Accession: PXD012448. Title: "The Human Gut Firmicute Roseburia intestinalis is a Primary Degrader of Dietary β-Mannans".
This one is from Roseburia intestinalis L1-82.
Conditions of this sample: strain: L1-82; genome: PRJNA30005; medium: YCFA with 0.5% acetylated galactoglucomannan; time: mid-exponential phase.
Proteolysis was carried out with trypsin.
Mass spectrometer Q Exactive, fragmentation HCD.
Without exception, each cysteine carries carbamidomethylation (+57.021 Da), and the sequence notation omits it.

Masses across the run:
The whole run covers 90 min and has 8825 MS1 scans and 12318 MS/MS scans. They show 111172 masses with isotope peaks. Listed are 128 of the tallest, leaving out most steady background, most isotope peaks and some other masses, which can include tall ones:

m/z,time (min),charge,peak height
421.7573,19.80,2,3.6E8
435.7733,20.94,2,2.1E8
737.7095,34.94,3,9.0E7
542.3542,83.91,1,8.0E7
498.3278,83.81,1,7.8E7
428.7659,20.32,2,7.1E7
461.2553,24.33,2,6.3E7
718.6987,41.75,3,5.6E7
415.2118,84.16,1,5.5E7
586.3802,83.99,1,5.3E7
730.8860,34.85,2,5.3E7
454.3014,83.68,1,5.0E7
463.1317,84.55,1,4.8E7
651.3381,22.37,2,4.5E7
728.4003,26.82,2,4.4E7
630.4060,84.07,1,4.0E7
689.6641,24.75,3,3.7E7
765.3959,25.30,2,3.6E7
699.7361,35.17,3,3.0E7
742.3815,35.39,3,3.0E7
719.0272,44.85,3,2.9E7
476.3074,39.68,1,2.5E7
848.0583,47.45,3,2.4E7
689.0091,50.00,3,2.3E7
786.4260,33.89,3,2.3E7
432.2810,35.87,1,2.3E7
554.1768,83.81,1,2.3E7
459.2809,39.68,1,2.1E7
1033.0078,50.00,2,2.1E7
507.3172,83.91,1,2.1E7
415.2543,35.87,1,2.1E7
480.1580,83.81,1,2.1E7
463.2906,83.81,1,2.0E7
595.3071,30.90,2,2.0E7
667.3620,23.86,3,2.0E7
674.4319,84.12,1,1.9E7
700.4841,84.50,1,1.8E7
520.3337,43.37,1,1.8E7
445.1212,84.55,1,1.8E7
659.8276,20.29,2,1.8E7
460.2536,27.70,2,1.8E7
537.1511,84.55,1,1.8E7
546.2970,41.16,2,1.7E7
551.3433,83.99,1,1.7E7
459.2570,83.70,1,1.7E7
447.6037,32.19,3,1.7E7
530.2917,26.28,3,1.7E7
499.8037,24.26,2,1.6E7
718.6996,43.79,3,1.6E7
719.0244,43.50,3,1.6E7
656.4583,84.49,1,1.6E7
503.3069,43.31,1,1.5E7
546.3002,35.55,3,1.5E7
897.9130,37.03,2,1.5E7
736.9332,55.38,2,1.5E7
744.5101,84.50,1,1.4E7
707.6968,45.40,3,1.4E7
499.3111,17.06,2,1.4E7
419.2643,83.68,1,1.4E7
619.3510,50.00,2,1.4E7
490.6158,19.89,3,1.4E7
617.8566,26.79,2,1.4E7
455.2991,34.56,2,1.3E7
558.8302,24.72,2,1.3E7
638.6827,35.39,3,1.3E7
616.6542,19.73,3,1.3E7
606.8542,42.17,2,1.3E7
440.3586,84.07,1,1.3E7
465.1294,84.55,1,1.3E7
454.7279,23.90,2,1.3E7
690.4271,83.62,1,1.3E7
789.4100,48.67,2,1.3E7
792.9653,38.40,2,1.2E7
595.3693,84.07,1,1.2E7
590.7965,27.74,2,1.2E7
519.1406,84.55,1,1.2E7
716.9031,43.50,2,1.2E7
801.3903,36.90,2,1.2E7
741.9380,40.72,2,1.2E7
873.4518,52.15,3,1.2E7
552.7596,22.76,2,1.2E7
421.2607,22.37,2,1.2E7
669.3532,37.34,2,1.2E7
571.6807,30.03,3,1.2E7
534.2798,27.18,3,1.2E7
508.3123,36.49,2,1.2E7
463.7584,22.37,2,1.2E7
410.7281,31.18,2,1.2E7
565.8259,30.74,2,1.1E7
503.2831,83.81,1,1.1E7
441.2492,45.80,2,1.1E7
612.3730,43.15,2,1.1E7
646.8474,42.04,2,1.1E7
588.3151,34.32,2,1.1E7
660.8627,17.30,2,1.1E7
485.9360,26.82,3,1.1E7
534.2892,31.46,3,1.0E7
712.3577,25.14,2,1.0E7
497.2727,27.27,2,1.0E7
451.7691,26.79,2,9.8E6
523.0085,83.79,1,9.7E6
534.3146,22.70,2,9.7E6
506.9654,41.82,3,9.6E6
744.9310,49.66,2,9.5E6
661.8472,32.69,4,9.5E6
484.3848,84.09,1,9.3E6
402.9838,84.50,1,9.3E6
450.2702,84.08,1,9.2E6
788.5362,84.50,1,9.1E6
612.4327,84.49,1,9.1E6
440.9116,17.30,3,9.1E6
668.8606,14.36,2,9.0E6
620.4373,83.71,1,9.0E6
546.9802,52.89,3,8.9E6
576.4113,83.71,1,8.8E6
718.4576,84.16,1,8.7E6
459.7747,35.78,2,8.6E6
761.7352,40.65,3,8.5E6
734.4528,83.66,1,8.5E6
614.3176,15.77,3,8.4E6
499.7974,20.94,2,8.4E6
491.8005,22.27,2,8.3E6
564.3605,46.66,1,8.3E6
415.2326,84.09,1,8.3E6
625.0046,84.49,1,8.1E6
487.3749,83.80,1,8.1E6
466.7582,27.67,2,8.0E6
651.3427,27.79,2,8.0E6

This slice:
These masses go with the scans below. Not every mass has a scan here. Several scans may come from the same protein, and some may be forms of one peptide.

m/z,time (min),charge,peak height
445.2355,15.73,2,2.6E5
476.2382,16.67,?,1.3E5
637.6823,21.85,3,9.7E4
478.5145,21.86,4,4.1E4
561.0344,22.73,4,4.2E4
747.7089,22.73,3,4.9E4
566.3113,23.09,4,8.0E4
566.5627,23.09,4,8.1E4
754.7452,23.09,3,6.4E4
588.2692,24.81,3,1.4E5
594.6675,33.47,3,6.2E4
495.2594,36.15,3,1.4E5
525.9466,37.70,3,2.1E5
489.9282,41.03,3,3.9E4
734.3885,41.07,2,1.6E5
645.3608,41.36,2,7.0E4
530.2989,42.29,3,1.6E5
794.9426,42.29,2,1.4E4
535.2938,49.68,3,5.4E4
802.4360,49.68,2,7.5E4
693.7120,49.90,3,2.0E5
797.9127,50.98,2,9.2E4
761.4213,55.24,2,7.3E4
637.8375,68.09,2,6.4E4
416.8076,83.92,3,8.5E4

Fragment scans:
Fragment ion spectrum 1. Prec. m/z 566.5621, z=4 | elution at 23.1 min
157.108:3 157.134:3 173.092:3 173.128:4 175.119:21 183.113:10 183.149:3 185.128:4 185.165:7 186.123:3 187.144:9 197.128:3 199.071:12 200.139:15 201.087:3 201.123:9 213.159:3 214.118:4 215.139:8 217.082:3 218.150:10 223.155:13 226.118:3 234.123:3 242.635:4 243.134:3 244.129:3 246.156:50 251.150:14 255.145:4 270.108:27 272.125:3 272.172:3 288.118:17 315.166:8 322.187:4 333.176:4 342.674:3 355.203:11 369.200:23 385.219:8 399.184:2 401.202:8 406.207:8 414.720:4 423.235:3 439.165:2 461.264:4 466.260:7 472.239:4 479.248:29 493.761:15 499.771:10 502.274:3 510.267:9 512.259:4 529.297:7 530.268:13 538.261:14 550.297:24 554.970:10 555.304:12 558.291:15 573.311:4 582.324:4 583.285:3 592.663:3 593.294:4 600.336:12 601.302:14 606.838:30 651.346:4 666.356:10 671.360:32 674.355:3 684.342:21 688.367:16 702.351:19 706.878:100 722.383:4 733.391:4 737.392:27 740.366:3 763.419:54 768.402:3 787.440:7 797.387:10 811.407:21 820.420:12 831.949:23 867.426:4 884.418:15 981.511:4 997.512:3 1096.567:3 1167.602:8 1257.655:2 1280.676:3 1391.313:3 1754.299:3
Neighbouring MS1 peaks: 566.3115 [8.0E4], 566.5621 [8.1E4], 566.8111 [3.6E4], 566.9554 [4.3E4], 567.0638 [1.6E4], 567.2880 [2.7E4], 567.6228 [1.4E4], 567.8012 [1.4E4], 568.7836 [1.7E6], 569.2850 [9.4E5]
Fragment annotation: 157.11 = y1-H2O; 157.13 = int. AL-CO; 173.09 = int. TA; 175.12 = y1; 183.11 = b2-NH3; 185.13 = int. AL; 187.14 = int. IT-CO; 197.13 = int. IT-H2O; 199.07 = int. DT-H2O; 200.14 = b2; 201.09 = int. AE; 215.14 = int. IT; 217.08 = int. DT; 223.16 = int. LH-CO; 243.13 = int. EI; 244.13 = b5^2; 246.16 = y2; 251.15 = int. LH; 270.11 = int. DTA-H2O; 288.12 = int. DTA; 315.17 = b3; 322.19 = int. ALH; 369.20 = b7^2; 399.18 = b4-NH3; 401.20 = int. DTAL; 406.21 = y7-NH3^2; 414.72 = y7^2; 423.24 = int. TALH; 461.26 = b9^2; 499.77 = y9^2; 550.30 = y10^2; 554.97 = y15^3; 555.30 = y15^3+i; 582.32 = b11^2; 583.29 = int. PAREE; 592.66 = y16^3; 600.34 = b6; 606.84 = y11^2; 671.36 = y12^2; 688.37 = y19^3; 706.88 = y13^2; 737.39 = b7; 763.42 = y14^2; 811.41 = y7-NH3; 831.95 = y15^2; 981.51 = y9-NH3
Interpretation: AKDTALHIAEITGIPAREEAR at M+1 (confidence 0.99)

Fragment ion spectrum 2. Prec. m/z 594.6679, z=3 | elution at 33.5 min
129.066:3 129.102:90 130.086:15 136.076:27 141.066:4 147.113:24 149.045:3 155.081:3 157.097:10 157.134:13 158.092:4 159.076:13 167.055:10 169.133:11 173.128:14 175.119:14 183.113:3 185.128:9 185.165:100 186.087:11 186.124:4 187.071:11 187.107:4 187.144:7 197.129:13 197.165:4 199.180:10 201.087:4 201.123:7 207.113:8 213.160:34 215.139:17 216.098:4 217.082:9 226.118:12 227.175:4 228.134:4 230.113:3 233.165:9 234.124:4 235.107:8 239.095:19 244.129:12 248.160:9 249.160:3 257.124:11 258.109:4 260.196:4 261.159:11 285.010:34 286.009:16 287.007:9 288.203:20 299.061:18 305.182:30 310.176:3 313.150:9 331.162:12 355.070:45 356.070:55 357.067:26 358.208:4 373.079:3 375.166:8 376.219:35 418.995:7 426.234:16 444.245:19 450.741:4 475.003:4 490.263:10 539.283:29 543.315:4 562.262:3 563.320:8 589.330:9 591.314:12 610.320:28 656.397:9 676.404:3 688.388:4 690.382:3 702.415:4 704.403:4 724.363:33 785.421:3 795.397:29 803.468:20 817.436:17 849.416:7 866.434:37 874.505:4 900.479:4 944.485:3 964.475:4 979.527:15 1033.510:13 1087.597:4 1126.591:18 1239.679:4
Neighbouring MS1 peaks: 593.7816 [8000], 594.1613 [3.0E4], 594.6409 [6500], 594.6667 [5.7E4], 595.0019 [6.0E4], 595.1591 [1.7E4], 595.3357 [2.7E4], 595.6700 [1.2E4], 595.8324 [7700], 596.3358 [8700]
Fragment annotation: 129.10 = y1-H2O; 130.09 = y1-NH3; 136.08 = Imm-Y; 147.11 = y1; 185.17 = a2; 213.16 = b2; 230.11 = int. AGT; 248.16 = y2; 257.12 = int. AAN; 305.18 = y3; 313.15 = int. SDK-H2O; 331.16 = int. SDK; 358.21 = y4-H2O; 376.22 = y4; 444.25 = int. SDKL; 490.26 = y10^2; 539.28 = y5; 543.32 = b5; 610.32 = y6; 656.40 = b6; 724.36 = y7; 785.42 = y15^2; 795.40 = y8; 803.47 = b7; 849.42 = y9-NH3; 866.43 = y9; 979.53 = y10; 1126.59 = y11; 1239.68 = y12
Interpretation: LVSDKLFIAANAYAGTK (confidence 0.99)

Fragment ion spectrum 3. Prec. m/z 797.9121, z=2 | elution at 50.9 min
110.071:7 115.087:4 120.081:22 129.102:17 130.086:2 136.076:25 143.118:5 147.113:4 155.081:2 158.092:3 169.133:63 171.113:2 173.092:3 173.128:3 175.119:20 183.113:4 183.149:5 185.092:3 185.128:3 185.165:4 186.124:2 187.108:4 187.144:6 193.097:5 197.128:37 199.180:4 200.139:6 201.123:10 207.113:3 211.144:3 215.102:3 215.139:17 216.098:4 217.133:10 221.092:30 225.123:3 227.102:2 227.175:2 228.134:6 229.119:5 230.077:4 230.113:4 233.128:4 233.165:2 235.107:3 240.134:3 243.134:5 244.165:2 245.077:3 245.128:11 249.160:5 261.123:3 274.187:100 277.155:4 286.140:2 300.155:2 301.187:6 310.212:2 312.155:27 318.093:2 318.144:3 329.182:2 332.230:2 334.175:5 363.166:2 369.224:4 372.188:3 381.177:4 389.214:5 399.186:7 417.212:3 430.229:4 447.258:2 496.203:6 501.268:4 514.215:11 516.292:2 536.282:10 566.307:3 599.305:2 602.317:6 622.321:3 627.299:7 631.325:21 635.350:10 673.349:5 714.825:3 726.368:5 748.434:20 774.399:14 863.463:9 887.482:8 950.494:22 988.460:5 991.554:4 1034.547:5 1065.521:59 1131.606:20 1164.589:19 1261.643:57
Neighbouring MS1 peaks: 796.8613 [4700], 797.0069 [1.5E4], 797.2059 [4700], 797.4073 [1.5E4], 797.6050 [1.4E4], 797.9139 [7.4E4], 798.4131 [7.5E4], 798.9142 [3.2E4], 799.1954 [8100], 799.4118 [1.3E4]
Fragment annotation: 120.08 = Imm-F; 136.08 = Imm-Y; 143.12 = int. GI-CO; 158.09 = y1-NH3; 169.13 = int. PV-CO; 171.11 = int. GI; 175.12 = y1; 183.15 = int. IP-CO; 187.11 = int. VD-CO; 193.10 = a2; 197.13 = int. PV; 201.12 = int. DL-CO; 211.14 = int. IP; 215.10 = int. VD; 221.09 = b2; 229.12 = int. DL; 274.19 = y2; 310.21 = int. IPV; 312.16 = int. PVD; 318.09 = int. DSD; 334.18 = b3; 372.19 = y3-NH3; 389.21 = y3; 399.19 = int. PVDS; 514.22 = int. PVDSD; 536.28 = y4; 622.32 = y11-H2O^2; 627.30 = int. PVDSDL; 631.33 = y11^2; 635.35 = y5; 748.43 = y6; 863.46 = y7; 950.49 = y8; 1065.52 = y9; 1164.59 = y10; 1261.64 = y11
Interpretation: YGIPVDSDLVFDVR (confidence 0.99)

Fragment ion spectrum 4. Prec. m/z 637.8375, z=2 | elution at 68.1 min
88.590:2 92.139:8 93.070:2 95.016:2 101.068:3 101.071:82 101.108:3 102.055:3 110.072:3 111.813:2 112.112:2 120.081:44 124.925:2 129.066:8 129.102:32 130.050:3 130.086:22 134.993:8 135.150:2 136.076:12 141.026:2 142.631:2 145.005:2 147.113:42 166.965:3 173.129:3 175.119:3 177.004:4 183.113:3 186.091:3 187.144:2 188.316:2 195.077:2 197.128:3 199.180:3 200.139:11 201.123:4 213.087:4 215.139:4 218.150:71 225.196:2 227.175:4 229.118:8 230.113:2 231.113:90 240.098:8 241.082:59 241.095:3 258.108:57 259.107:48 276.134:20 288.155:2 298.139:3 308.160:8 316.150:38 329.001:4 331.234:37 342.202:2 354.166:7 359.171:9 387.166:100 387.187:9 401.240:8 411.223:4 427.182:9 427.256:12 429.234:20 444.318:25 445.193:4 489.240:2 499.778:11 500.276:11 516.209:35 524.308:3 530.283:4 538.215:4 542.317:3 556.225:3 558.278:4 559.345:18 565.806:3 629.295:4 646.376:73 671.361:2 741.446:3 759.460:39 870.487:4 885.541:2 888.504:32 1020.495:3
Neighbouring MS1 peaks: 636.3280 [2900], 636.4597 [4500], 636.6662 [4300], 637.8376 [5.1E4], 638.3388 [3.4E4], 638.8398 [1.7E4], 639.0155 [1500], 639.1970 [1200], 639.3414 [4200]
Fragment annotation: no ion series assigned
Interpretation: unidentified

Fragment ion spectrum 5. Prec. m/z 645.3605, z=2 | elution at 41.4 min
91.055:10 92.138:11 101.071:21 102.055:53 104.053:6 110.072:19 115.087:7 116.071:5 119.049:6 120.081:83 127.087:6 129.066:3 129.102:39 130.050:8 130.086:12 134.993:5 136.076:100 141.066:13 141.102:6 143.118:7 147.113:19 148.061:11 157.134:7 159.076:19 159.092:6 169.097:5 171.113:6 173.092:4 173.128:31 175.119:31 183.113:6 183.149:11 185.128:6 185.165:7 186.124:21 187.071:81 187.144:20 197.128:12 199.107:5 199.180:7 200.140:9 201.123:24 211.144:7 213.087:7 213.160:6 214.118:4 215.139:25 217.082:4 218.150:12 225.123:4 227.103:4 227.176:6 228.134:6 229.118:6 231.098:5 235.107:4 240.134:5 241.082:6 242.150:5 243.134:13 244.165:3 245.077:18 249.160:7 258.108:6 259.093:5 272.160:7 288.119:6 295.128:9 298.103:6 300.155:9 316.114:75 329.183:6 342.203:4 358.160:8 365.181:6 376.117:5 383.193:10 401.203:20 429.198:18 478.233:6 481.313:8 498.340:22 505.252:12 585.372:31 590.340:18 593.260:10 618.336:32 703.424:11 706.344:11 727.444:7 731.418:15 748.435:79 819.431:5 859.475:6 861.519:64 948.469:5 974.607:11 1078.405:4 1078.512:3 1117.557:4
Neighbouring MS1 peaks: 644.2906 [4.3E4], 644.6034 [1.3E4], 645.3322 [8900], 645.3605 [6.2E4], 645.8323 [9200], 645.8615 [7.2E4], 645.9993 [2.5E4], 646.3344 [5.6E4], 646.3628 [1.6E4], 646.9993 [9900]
Fragment annotation: 102.06 = Imm-E; 136.08 = Imm-Y; 159.08 = a2; 175.12 = y1; 187.07 = b2; 288.12 = a3; 298.10 = b3-H2O; 316.11 = b3; 358.16 = int. DEI; 401.20 = a4; 429.20 = b4; 481.31 = y4-NH3; 498.34 = y4; 585.37 = y5; 748.44 = y6; 861.52 = y7; 974.61 = y8
Interpretation: ADEILYSPLIR (confidence 0.99)

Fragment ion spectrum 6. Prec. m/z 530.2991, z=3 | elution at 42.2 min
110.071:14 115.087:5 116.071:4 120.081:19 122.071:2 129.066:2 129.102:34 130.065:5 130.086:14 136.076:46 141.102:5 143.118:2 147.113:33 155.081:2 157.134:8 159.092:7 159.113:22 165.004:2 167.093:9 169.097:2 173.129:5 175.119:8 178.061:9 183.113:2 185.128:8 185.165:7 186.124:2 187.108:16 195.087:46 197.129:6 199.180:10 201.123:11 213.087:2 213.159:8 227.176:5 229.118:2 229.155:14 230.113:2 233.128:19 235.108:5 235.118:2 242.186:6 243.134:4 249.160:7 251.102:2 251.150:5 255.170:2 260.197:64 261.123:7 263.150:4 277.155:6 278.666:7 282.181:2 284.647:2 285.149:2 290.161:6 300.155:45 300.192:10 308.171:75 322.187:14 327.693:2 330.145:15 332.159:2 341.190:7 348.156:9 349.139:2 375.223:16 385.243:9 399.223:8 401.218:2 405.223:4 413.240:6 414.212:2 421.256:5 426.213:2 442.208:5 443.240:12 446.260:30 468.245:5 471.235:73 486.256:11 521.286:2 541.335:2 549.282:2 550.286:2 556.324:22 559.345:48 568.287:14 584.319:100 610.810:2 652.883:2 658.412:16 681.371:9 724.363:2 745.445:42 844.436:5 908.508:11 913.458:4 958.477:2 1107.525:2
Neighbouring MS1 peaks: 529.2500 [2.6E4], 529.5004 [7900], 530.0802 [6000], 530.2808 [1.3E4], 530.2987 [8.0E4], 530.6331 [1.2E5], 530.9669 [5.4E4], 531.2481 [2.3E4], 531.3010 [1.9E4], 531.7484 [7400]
Fragment annotation: 110.07 = Imm-H; 129.10 = y1-H2O; 130.09 = y1-NH3; 136.08 = Imm-Y; 147.11 = y1; 157.13 = int. LA-CO; 159.11 = int. SV-CO; 167.09 = a2; 169.10 = int. SV-H2O; 185.13 = int. LA; 185.17 = int. VL-CO; 187.11 = int. SV; 195.09 = b2; 201.12 = int. DI-CO; 213.16 = int. VL; 229.12 = int. DI; 233.13 = int. PY-CO; 242.19 = y2-H2O; 249.16 = int. LY-CO; 251.10 = int. YS; 251.15 = int. HL; 260.20 = y2; 261.12 = int. PY; 277.16 = int. LY; 282.18 = int. SVL-H2O; 290.16 = b3-H2O; 300.16 = int. LAD; 300.19 = int. SVL; 308.17 = b3; 330.15 = int. PYS-H2O; 341.19 = b6^2; 348.16 = int. PYS; 375.22 = y3; 399.22 = int. VLAD; 413.24 = int. LADI; 414.21 = int. HLY; 443.24 = a4; 446.26 = y4; 471.24 = b4; 541.34 = y5-H2O; 556.32 = a5; 559.35 = y5; 584.32 = b5; 658.41 = y6; 681.37 = b6; 745.45 = y7; 844.44 = b7; 908.51 = y8; 913.46 = b8-H2O
Interpretation: GHLYIPYSVLADIK (confidence 0.99)

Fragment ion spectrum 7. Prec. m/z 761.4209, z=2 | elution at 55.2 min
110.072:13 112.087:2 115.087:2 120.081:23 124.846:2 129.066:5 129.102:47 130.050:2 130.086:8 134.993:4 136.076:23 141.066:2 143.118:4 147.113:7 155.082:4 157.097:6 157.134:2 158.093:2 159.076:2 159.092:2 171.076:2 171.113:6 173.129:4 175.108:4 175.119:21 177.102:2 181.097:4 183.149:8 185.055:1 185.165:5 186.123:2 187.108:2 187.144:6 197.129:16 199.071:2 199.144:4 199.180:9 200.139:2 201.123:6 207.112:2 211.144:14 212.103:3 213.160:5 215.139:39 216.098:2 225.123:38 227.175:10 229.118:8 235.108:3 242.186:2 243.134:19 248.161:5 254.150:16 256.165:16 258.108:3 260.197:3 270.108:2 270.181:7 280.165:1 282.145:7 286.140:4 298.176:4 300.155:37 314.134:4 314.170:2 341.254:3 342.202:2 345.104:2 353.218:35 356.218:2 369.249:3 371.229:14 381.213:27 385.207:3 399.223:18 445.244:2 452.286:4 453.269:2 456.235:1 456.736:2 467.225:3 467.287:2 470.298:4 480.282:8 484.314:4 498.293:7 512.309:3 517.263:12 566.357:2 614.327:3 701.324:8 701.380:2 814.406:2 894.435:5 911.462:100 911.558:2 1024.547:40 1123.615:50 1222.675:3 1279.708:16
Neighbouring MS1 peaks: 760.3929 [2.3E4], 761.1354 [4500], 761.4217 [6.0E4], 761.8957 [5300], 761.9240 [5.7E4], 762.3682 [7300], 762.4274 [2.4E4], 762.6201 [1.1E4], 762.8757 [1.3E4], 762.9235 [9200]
Fragment annotation: 112.09 = Imm-R-NH3; 120.08 = Imm-F; 129.10 = int. GV-CO; 136.08 = Imm-Y; 143.12 = int. LG-CO; 157.10 = int. GV; 158.09 = y1-NH3; 171.11 = int. LG; 173.13 = int. IS-CO; 175.12 = y1; 183.15 = int. LP-CO; 185.17 = int. VL-CO; 199.14 = int. VV; 201.12 = int. IS; 207.11 = int. SF-CO; 211.14 = int. LP; 213.16 = int. VL; 215.14 = a2; 225.12 = b2-H2O; 235.11 = int. SF; 243.13 = b2; 256.17 = int. GVV; 270.18 = int. LGV; 280.17 = int. PIS-H2O; 282.15 = b3-H2O; 298.18 = int. PIS; 300.16 = b3; 369.25 = int. LGVV; 371.23 = a4; 381.21 = b4-H2O; 399.22 = b4; 445.24 = int. PISF; 456.24 = y7^2; 456.74 = y7^2+i; 467.23 = y3; 470.30 = a5; 480.28 = b5-H2O; 498.29 = b5; 701.32 = y5; 814.41 = y6; 894.44 = y7-NH3; 911.46 = y7; 1024.55 = y8; 1123.62 = y9; 1222.68 = y10; 1279.71 = y11
Interpretation: ELGVVLPISFYER (confidence 0.99)

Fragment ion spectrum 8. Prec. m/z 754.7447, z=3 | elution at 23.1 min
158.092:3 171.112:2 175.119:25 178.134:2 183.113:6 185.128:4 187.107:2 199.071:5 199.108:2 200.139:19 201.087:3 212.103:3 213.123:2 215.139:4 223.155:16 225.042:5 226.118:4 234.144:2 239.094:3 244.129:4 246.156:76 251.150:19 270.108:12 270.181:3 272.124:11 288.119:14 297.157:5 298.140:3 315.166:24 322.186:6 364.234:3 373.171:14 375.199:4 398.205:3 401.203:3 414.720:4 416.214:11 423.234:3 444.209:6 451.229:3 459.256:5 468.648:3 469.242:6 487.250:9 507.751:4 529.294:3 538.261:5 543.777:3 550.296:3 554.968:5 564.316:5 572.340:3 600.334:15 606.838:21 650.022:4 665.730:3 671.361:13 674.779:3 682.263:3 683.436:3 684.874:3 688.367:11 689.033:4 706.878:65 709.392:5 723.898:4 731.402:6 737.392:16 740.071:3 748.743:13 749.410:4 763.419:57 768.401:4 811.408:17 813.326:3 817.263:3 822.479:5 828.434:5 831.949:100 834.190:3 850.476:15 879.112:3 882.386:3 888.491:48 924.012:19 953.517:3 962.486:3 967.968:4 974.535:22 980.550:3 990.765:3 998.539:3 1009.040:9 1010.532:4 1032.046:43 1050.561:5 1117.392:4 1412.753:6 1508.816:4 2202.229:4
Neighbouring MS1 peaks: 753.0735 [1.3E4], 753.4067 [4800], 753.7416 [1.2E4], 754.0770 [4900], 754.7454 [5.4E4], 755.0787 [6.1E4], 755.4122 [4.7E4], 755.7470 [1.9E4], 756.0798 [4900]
Fragment annotation: 158.09 = y1-NH3; 171.11 = int. GI; 175.12 = y1; 183.11 = b2-NH3; 185.13 = int. AL; 200.14 = b2; 201.09 = int. AE; 215.14 = int. IT; 223.16 = int. LH-CO; 244.13 = b5^2; 246.16 = y2; 251.15 = int. LH; 270.11 = int. DTA-H2O; 288.12 = int. DTA; 297.16 = b3-H2O; 298.14 = b3-NH3; 315.17 = b3; 322.19 = int. ALH; 364.23 = int. LHI; 375.20 = y3; 398.21 = b4-H2O; 401.20 = int. DTAL; 414.72 = y7^2; 416.21 = b4; 423.23 = int. TALH; 451.23 = int. HIAE; 459.26 = a5; 469.24 = b5-H2O; 487.25 = b5; 550.30 = y10^2; 572.34 = a6; 600.33 = b6; 606.84 = y11^2; 650.02 = y18^3; 671.36 = y12^2; 688.37 = y19^3; 706.88 = y13^2; 709.39 = b14-NH3^2; 737.39 = b7; 748.74 = p-H2O^3; 763.42 = y14^2; 811.41 = y7-NH3; 822.48 = a8; 828.43 = y7; 831.95 = y15^2; 850.48 = b8; 888.49 = y16^2; 924.01 = y17^2; 974.54 = y18^2; 998.54 = y9; 1009.04 = b19^2; 1032.05 = y19^2; 1050.56 = b10; 1412.75 = y13; 1508.82 = y14-NH3
Interpretation: AKDTALHIAEITGIPAREEAR (confidence 0.99)

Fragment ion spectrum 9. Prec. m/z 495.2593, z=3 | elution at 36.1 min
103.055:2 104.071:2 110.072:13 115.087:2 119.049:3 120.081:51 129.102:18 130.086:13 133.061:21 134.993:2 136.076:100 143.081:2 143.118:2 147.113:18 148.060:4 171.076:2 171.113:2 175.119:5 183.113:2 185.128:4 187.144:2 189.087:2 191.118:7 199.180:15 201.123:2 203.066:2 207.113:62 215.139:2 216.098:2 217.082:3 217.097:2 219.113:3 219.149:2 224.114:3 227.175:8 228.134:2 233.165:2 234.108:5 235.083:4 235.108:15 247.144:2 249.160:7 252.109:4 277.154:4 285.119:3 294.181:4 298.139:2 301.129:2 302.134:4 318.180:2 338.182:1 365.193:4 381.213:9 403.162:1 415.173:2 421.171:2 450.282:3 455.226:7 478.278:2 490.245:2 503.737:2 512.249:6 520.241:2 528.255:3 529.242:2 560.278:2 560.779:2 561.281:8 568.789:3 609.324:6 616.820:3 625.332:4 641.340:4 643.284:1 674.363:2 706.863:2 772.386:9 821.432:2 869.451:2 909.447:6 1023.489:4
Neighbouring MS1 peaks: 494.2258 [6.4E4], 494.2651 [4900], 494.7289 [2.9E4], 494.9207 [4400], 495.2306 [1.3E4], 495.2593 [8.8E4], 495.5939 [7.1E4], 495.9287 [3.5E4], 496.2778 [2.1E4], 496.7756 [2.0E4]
Fragment annotation: 110.07 = Imm-H; 120.08 = Imm-F; 129.10 = y1-H2O; 130.09 = y1-NH3; 136.08 = Imm-Y; 147.11 = y1; 199.18 = int. LL-CO; 203.07 = int. DS; 207.11 = a2; 217.10 = b2-H2O; 224.11 = int. NH-CO; 227.18 = int. LL; 228.13 = int. LN; 235.11 = b2; 252.11 = int. NH; 277.15 = y2-NH3; 294.18 = y2; 301.13 = int. HY; 365.19 = int. LNH; 381.21 = y3; 415.17 = int. NHY; 455.23 = y7^2; 478.28 = int. LLNH; 503.74 = y8-NH3^2; 512.25 = y8^2; 528.26 = int. LNHY; 529.24 = int. HYLD; 560.28 = y9-NH3^2; 568.79 = y9^2; 609.32 = y5; 616.82 = y10-NH3^2; 625.33 = y10^2; 706.86 = y11^2; 772.39 = y6; 909.45 = y7; 1023.49 = y8
Interpretation: AYLLNHYLDSFK (confidence 0.99)

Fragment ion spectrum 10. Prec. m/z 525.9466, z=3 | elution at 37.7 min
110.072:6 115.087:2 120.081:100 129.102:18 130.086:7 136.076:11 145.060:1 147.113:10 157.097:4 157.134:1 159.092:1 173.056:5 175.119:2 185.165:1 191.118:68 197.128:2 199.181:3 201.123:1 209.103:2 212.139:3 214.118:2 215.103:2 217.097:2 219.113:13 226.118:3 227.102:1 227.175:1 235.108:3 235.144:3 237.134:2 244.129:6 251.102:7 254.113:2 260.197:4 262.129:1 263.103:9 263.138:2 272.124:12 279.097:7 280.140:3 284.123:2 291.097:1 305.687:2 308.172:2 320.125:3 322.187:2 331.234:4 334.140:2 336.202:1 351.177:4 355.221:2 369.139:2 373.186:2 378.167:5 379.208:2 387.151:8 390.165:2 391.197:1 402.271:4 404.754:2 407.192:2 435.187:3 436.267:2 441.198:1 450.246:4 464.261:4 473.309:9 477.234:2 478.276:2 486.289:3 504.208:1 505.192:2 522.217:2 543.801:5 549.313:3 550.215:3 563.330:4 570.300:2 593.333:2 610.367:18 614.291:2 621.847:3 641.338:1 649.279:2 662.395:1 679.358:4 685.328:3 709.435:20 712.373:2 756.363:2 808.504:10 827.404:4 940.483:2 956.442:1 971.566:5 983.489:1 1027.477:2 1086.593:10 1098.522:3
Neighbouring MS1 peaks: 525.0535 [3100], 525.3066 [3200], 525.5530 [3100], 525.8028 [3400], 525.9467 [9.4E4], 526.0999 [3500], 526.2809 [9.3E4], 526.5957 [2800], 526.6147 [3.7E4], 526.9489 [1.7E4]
Fragment annotation: 110.07 = Imm-H; 120.08 = Imm-F; 129.10 = y1-H2O; 130.09 = y1-NH3; 136.08 = Imm-Y; 145.06 = int. DG-CO; 147.11 = y1; 157.10 = int. GV; 173.06 = int. DG; 191.12 = a2; 209.10 = int. HA; 214.12 = int. AAA; 215.10 = int. VD; 219.11 = b2; 235.11 = int. FD-CO; 235.14 = int. YV-CO; 237.13 = int. VH; 251.10 = int. DY-CO; 260.20 = y2; 263.10 = int. FD; 263.14 = int. YV; 272.12 = int. DGV; 279.10 = int. DY; 280.14 = int. HAA; 305.69 = y6^2; 308.17 = int. VHA; 320.13 = int. FDG; 331.23 = y3; 334.14 = b3; 336.20 = int. VVH; 351.18 = int. HAAA; 355.22 = y7^2; 378.17 = int. VDY; 379.21 = int. VHAA; 387.15 = int. DGVD; 402.27 = y4; 404.75 = y8^2; 435.19 = int. GVDY; 473.31 = y5; 477.23 = int. VDYV; 486.29 = y9^2; 543.80 = y10^2; 593.33 = y11^2; 610.37 = y6; 614.29 = b12-H2O^2; 621.85 = y12^2; 679.36 = y13^2; 709.44 = y7; 808.50 = y8; 971.57 = y9; 1086.59 = y10
Interpretation: AFDGVDYVVHAAALK (confidence 0.99)

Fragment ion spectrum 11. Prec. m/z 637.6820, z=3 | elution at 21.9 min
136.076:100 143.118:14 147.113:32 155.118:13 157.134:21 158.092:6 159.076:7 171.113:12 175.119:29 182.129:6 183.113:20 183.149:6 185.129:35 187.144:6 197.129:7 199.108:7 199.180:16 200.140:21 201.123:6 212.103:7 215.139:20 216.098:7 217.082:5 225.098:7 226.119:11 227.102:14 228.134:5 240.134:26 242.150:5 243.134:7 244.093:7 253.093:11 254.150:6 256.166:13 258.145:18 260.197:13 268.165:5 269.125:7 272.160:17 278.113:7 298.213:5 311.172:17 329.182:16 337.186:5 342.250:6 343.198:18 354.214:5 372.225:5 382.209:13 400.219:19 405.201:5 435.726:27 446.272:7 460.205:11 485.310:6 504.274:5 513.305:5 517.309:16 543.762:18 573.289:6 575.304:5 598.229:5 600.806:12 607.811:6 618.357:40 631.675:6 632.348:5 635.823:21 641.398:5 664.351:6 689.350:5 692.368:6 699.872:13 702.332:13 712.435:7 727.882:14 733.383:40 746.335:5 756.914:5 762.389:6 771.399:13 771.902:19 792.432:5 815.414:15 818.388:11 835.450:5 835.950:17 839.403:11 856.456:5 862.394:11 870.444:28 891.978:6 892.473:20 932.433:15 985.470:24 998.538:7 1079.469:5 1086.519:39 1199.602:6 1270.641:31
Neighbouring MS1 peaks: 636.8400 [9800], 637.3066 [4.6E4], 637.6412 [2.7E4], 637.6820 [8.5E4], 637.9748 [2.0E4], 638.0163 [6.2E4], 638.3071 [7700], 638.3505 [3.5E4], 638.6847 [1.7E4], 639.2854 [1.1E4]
Fragment annotation: 158.09 = y1-NH3; 175.12 = y1; 182.13 = b2-H2O; 183.11 = b2-NH3; 200.14 = b2; 240.13 = b3-NH3; 242.15 = int. AGL; 254.15 = int. LSA-H2O; 256.17 = int. AIA; 258.15 = int. GLS; 272.16 = int. LSA; 298.21 = int. IAL; 329.18 = int. AGLS; 343.20 = int. SAIA; 435.73 = y8^2; 446.27 = y4; 517.31 = y5; 543.76 = y10^2; 618.36 = y6; 631.68 = p-H2O^3; 635.82 = y12^2; 641.40 = b7; 689.35 = b14-NH3^2; 692.37 = y13^2; 712.44 = b8; 727.88 = y14^2; 733.38 = y7; 762.39 = y15-H2O^2; 771.40 = y15^2; 771.90 = y15^2+i; 856.46 = y17^2; 870.44 = y8; 891.98 = y18^2; 985.47 = y9; 1086.52 = y10; 1199.60 = y11; 1270.64 = y12
Interpretation: KAGLSAIALTDHDTATGIR (confidence 0.99)
Probable co-eluting peptide: SDKEIEIYNENADEIK/3 at m/z 637.31, with 147.11 = y1; 260.20 = y2; 460.21 = b4; 573.29 = b5; 575.30 = y5; 702.33 = b6; 815.41 = b7; 818.39 = y7; 932.43 = y8

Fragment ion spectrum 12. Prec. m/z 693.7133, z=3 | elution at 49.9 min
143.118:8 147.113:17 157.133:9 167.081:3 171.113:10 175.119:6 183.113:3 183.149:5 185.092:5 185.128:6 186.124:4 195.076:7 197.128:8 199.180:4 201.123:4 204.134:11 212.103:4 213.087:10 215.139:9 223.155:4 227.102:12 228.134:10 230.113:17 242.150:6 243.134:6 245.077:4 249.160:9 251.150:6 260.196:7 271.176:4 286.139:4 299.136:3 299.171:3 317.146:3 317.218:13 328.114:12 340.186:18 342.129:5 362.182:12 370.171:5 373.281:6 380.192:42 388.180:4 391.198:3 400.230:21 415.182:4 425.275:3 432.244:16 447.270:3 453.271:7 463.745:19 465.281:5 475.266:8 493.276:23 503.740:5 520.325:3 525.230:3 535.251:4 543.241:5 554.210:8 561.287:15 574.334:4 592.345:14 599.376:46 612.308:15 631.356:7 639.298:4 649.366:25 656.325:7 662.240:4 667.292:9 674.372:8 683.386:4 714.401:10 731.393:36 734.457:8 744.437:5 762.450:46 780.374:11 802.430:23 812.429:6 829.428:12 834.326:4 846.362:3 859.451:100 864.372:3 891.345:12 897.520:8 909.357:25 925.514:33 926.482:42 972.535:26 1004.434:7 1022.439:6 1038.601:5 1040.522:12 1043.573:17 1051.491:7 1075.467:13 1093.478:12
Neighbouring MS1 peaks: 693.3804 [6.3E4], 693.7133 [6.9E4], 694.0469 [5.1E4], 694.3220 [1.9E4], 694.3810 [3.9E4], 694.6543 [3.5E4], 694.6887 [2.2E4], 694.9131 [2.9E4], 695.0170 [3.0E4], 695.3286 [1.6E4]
Fragment annotation: 147.11 = y1; 215.14 = a2; 243.13 = b2; 260.20 = y2; 328.11 = int. PDD; 340.19 = int. PEL; 342.13 = int. DPE; 362.18 = b3-H2O; 373.28 = y3; 380.19 = b3; 391.20 = int. YIN; 453.27 = int. PELL; 463.75 = y8^2; 465.28 = a4; 475.27 = b4-H2O; 493.28 = b4; 554.21 = int. PDDPE; 574.33 = b5-H2O; 592.35 = b5; 599.38 = y5; 631.36 = b6-H2O; 649.37 = b6; 667.29 = int. PDDPEL; 714.40 = y6; 734.46 = a7; 744.44 = b7-H2O; 762.45 = b7; 829.43 = y7; 897.52 = a8; 925.51 = b8; 926.48 = y8; 1038.60 = b9; 1040.52 = y9
Interpretation: EIHIVGLYINPDDPELLK at M+1 (confidence 0.99)

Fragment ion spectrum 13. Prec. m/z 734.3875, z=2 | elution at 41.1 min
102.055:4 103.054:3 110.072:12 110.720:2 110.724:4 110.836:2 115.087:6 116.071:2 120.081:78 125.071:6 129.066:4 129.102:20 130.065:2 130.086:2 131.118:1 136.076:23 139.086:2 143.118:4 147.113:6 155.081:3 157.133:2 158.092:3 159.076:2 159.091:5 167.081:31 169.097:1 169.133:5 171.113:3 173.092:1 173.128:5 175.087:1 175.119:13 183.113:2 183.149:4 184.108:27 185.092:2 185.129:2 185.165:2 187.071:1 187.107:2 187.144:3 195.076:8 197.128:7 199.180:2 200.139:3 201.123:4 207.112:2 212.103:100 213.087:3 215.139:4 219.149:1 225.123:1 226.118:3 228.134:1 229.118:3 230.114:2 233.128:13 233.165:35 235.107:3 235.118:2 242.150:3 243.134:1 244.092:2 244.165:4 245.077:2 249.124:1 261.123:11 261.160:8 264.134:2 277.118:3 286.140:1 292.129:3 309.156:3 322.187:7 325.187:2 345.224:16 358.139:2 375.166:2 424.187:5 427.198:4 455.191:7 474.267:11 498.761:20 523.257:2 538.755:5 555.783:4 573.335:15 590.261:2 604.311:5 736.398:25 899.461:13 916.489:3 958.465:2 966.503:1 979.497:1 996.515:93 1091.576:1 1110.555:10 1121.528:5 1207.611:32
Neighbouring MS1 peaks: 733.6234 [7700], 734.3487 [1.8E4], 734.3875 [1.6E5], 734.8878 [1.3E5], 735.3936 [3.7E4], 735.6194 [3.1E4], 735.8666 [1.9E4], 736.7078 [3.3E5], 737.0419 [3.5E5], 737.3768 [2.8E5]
Fragment annotation: 102.06 = Imm-E; 120.08 = Imm-F; 136.08 = Imm-Y; 143.12 = int. GL-CO; 158.09 = y1-NH3; 159.08 = int. EG-CO; 171.11 = int. GL; 175.12 = y1; 184.11 = int. PN-CO; 187.07 = int. EG; 201.12 = int. VE-CO; 212.10 = int. PN; 229.12 = int. VE; 233.13 = int. PY-CO; 233.17 = a2; 261.12 = int. PY; 261.16 = b2; 286.14 = int. VEG; 309.16 = int. PNP; 325.19 = int. LPN; 345.22 = y3; 375.17 = int. NPY; 424.19 = int. PYY; 474.27 = y4; 498.76 = y8^2; 523.26 = int. PYYV; 555.78 = y9^2; 573.34 = y5; 604.31 = y10^2; 736.40 = y6; 899.46 = y7; 979.50 = y8-NH3; 996.52 = y8; 1110.56 = y9; 1207.61 = y10
Interpretation: FLPNPYYVEGLR (confidence 0.99)

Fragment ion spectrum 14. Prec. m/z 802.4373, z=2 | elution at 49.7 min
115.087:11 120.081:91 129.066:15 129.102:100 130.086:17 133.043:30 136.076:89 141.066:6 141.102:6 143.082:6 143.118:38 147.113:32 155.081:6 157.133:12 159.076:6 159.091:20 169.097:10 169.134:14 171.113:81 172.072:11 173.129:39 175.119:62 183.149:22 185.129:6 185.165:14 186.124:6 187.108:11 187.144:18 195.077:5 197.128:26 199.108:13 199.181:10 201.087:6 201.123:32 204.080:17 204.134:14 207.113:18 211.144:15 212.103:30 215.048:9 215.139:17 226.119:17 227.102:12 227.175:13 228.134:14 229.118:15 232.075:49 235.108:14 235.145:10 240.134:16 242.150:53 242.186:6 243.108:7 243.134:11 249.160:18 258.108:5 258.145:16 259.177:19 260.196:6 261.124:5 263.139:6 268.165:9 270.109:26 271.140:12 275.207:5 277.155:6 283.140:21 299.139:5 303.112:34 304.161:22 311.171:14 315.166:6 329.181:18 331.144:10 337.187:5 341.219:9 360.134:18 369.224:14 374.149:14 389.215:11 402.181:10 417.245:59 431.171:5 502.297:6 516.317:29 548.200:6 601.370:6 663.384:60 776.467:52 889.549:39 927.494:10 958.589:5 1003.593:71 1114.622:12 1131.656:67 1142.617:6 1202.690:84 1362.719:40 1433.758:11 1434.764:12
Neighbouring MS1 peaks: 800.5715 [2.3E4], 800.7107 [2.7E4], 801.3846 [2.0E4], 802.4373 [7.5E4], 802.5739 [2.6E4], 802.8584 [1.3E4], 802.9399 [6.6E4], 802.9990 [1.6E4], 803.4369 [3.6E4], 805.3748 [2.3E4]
Fragment annotation: 115.09 = int. AA-CO; 120.08 = Imm-F; 133.04 = Imm-C(cam); 143.08 = int. AA; 143.12 = a2; 171.11 = b2; 175.12 = y1; 199.18 = int. LL-CO; 204.08 = int. AC-CO; 215.14 = int. LE-CO; 227.18 = int. LL; 228.13 = int. NL; 232.08 = int. AC; 242.15 = b3; 243.11 = int. QN; 243.13 = int. LE; 303.11 = int. AAC; 304.16 = y2; 341.22 = int. NLL; 360.13 = int. CAQ; 374.15 = int. AACA; 402.18 = b4; 417.25 = y3; 431.17 = int. ACAQ; 502.30 = y8^2; 516.32 = y4; 663.38 = y5; 776.47 = y6; 889.55 = y7; 1003.59 = y8; 1114.62 = y9-NH3; 1131.66 = y9; 1202.69 = y10; 1362.72 = y11; 1433.76 = y12; 1434.76 = y12+i
Interpretation: VAACAQNLLFVLER (confidence 0.99)

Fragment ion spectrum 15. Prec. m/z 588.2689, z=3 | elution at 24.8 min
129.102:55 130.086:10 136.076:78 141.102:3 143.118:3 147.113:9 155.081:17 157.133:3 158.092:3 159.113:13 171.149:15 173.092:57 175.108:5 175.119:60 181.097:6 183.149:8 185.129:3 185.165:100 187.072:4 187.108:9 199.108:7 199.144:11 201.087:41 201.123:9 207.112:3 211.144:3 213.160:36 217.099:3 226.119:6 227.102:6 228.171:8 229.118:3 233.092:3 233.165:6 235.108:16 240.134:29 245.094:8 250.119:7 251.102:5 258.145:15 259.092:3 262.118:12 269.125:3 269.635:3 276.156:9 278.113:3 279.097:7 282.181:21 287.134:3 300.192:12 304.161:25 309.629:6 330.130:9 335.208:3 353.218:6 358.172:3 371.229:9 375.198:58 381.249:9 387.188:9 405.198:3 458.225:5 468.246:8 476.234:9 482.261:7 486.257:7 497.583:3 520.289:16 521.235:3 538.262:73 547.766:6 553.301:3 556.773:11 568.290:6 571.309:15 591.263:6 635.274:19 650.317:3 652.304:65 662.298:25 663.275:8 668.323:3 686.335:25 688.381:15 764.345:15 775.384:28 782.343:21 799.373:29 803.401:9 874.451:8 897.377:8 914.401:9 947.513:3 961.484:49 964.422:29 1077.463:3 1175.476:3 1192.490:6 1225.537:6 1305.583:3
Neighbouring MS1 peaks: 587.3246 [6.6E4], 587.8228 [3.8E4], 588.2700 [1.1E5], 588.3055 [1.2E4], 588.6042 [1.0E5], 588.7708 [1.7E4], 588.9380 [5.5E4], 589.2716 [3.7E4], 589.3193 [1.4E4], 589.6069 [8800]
Fragment annotation: 136.08 = Imm-Y; 158.09 = y1-NH3; 173.09 = a2; 175.12 = y1; 201.09 = b2; 201.12 = int. LD-CO; 207.11 = int. YA-CO; 229.12 = int. LD; 235.11 = int. YA; 240.13 = int. EK-H2O; 250.12 = int. NY-CO; 251.10 = int. DY-CO; 258.15 = int. EK; 259.09 = int. EE; 262.12 = int. FN; 269.64 = y4^2; 278.11 = int. NY; 279.10 = int. DY; 287.13 = y2-NH3; 304.16 = y2; 330.13 = b3; 353.22 = int. EKL-H2O; 358.17 = y3-NH3; 371.23 = int. EKL; 375.20 = y3; 387.19 = int. EEK; 458.23 = b4; 486.26 = int. EKLD; 521.24 = y4-NH3; 538.26 = y4; 553.30 = b5-H2O; 571.31 = b5; 635.27 = y5-NH3; 652.30 = y5; 668.32 = b6-H2O; 686.34 = b6; 782.34 = y6-NH3; 799.37 = y6; 897.38 = y7-NH3; 914.40 = y7; 964.42 = b8; 1077.46 = y8; 1192.49 = y9; 1225.54 = b10; 1305.58 = y10
Interpretation: AEEKLDYDFNYAER (confidence 0.99)

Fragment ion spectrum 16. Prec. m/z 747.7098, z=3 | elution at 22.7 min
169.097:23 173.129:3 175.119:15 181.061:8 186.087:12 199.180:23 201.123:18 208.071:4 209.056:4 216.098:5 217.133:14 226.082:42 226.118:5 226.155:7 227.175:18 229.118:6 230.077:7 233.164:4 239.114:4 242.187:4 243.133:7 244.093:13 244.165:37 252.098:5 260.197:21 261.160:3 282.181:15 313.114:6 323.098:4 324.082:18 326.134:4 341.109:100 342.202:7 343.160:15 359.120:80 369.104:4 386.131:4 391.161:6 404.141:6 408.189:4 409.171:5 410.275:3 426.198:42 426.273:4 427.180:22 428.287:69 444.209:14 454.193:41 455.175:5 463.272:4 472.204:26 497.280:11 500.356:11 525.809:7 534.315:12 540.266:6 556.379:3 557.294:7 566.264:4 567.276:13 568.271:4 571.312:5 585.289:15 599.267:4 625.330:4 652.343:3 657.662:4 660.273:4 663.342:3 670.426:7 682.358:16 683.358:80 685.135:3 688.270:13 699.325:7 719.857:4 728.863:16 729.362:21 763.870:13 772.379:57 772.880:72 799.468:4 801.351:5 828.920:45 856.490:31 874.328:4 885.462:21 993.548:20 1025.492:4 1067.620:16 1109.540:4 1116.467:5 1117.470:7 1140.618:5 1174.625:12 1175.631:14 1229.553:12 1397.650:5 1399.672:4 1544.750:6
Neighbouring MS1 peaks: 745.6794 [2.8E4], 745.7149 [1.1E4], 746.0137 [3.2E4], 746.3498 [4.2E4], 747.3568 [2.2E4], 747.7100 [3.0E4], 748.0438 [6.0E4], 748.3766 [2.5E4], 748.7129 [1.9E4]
Fragment annotation: 169.10 = int. PA; 173.13 = int. IS-CO; 199.18 = int. LL-CO; 201.12 = int. IS; 216.10 = a2; 226.08 = b2-H2O; 226.16 = int. KP; 227.18 = int. LL; 229.12 = int. DL; 230.08 = int. ND; 242.19 = y2-H2O; 244.09 = b2; 260.20 = y2; 282.18 = int. PAI; 341.11 = b3-H2O; 342.20 = int. DLL; 343.16 = int. NDL; 359.12 = b3; 410.28 = y4-H2O; 428.29 = y4; 444.21 = a4; 454.19 = b4-H2O; 455.18 = b4-NH3; 472.20 = b4; 497.28 = y9^2; 556.38 = y5; 557.29 = a5; 567.28 = b5-H2O; 585.29 = b5; 670.43 = y6; 719.86 = y14-H2O^2; 728.86 = y14^2; 729.36 = y14^2+i; 763.87 = y15-NH3^2; 772.38 = y15^2; 772.88 = y15^2+i; 799.47 = y7; 828.92 = y16^2; 856.49 = y8; 885.46 = y17^2; 993.55 = y9; 1140.62 = y10
Interpretation: ENDLLISGGSDFHGENKPAIK (confidence 0.99)

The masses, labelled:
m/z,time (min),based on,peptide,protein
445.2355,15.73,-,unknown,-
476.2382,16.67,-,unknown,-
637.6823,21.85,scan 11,KAGLSAIALTDHDTATGIR,yciV
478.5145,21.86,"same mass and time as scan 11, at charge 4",KAGLSAIALTDHDTATGIR,yciV
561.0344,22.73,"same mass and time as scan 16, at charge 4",ENDLLISGGSDFHGENKPAIK,yciV
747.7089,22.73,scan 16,ENDLLISGGSDFHGENKPAIK,yciV
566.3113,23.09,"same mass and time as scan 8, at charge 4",AKDTALHIAEITGIPAREEAR,Phosphoglycerate mutase family protein (C7GFC7)
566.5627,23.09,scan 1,AKDTALHIAEITGIPAREEAR at M+1,Phosphoglycerate mutase family protein (C7GFC7)
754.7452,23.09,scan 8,AKDTALHIAEITGIPAREEAR,Phosphoglycerate mutase family protein (C7GFC7)
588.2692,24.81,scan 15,AEEKLDYDFNYAER,pepF
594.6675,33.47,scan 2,LVSDKLFIAANAYAGTK,pseB
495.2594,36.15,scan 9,AYLLNHYLDSFK,pepF
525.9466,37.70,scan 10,AFDGVDYVVHAAALK,pseB
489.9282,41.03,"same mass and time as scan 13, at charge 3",FLPNPYYVEGLR,yvcJ
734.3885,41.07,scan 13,FLPNPYYVEGLR,yvcJ
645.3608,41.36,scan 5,ADEILYSPLIR,Phosphoglycerate mutase family protein (C7GFC7)
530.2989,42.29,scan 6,GHLYIPYSVLADIK,yciV
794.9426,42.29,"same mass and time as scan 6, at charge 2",GHLYIPYSVLADIK,yciV
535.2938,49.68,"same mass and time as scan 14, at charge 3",VAACAQNLLFVLER,pepF
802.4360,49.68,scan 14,VAACAQNLLFVLER,pepF
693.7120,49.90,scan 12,EIHIVGLYINPDDPELLK at M+1,yciV
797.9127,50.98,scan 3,YGIPVDSDLVFDVR,yvcJ
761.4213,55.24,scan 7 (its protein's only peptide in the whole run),ELGVVLPISFYER,aguB (rests on one peptide)
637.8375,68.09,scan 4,unknown,-
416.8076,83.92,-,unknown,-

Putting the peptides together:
- Scans 1, 5 and 8: 2 peptides of Phosphoglycerate mutase family protein (ROSINTL182_08632, C7GFC7). These scans cover residues 54-85 of its 181 residues.
- Scans 2 and 10: 2 peptides of UDP-N-acetylglucosamine 4,6-dehydratase (pseB, C7GBG7). These scans cover residues 73-87 and 142-158 of its 330 residues.
- Scans 3 and 13: 2 peptides of Nucleotide-binding protein YvcJ (yvcJ, C7G5E2). These scans cover residues 174-199 of its 291 residues.
- Scans 6, 11, 12 and 16: 4 peptides of 5'-3' exoribonuclease (yciV, A0AAQ2UBK7). These scans cover residues 30-48, 81-98, 245-265 and 271-284 of its 289 residues.
- Scans 9, 14 and 15: 3 peptides of Oligopeptidase F (pepF, C7G7P1). These scans cover residues 50-63, 67-80 and 443-454 of its 600 residues.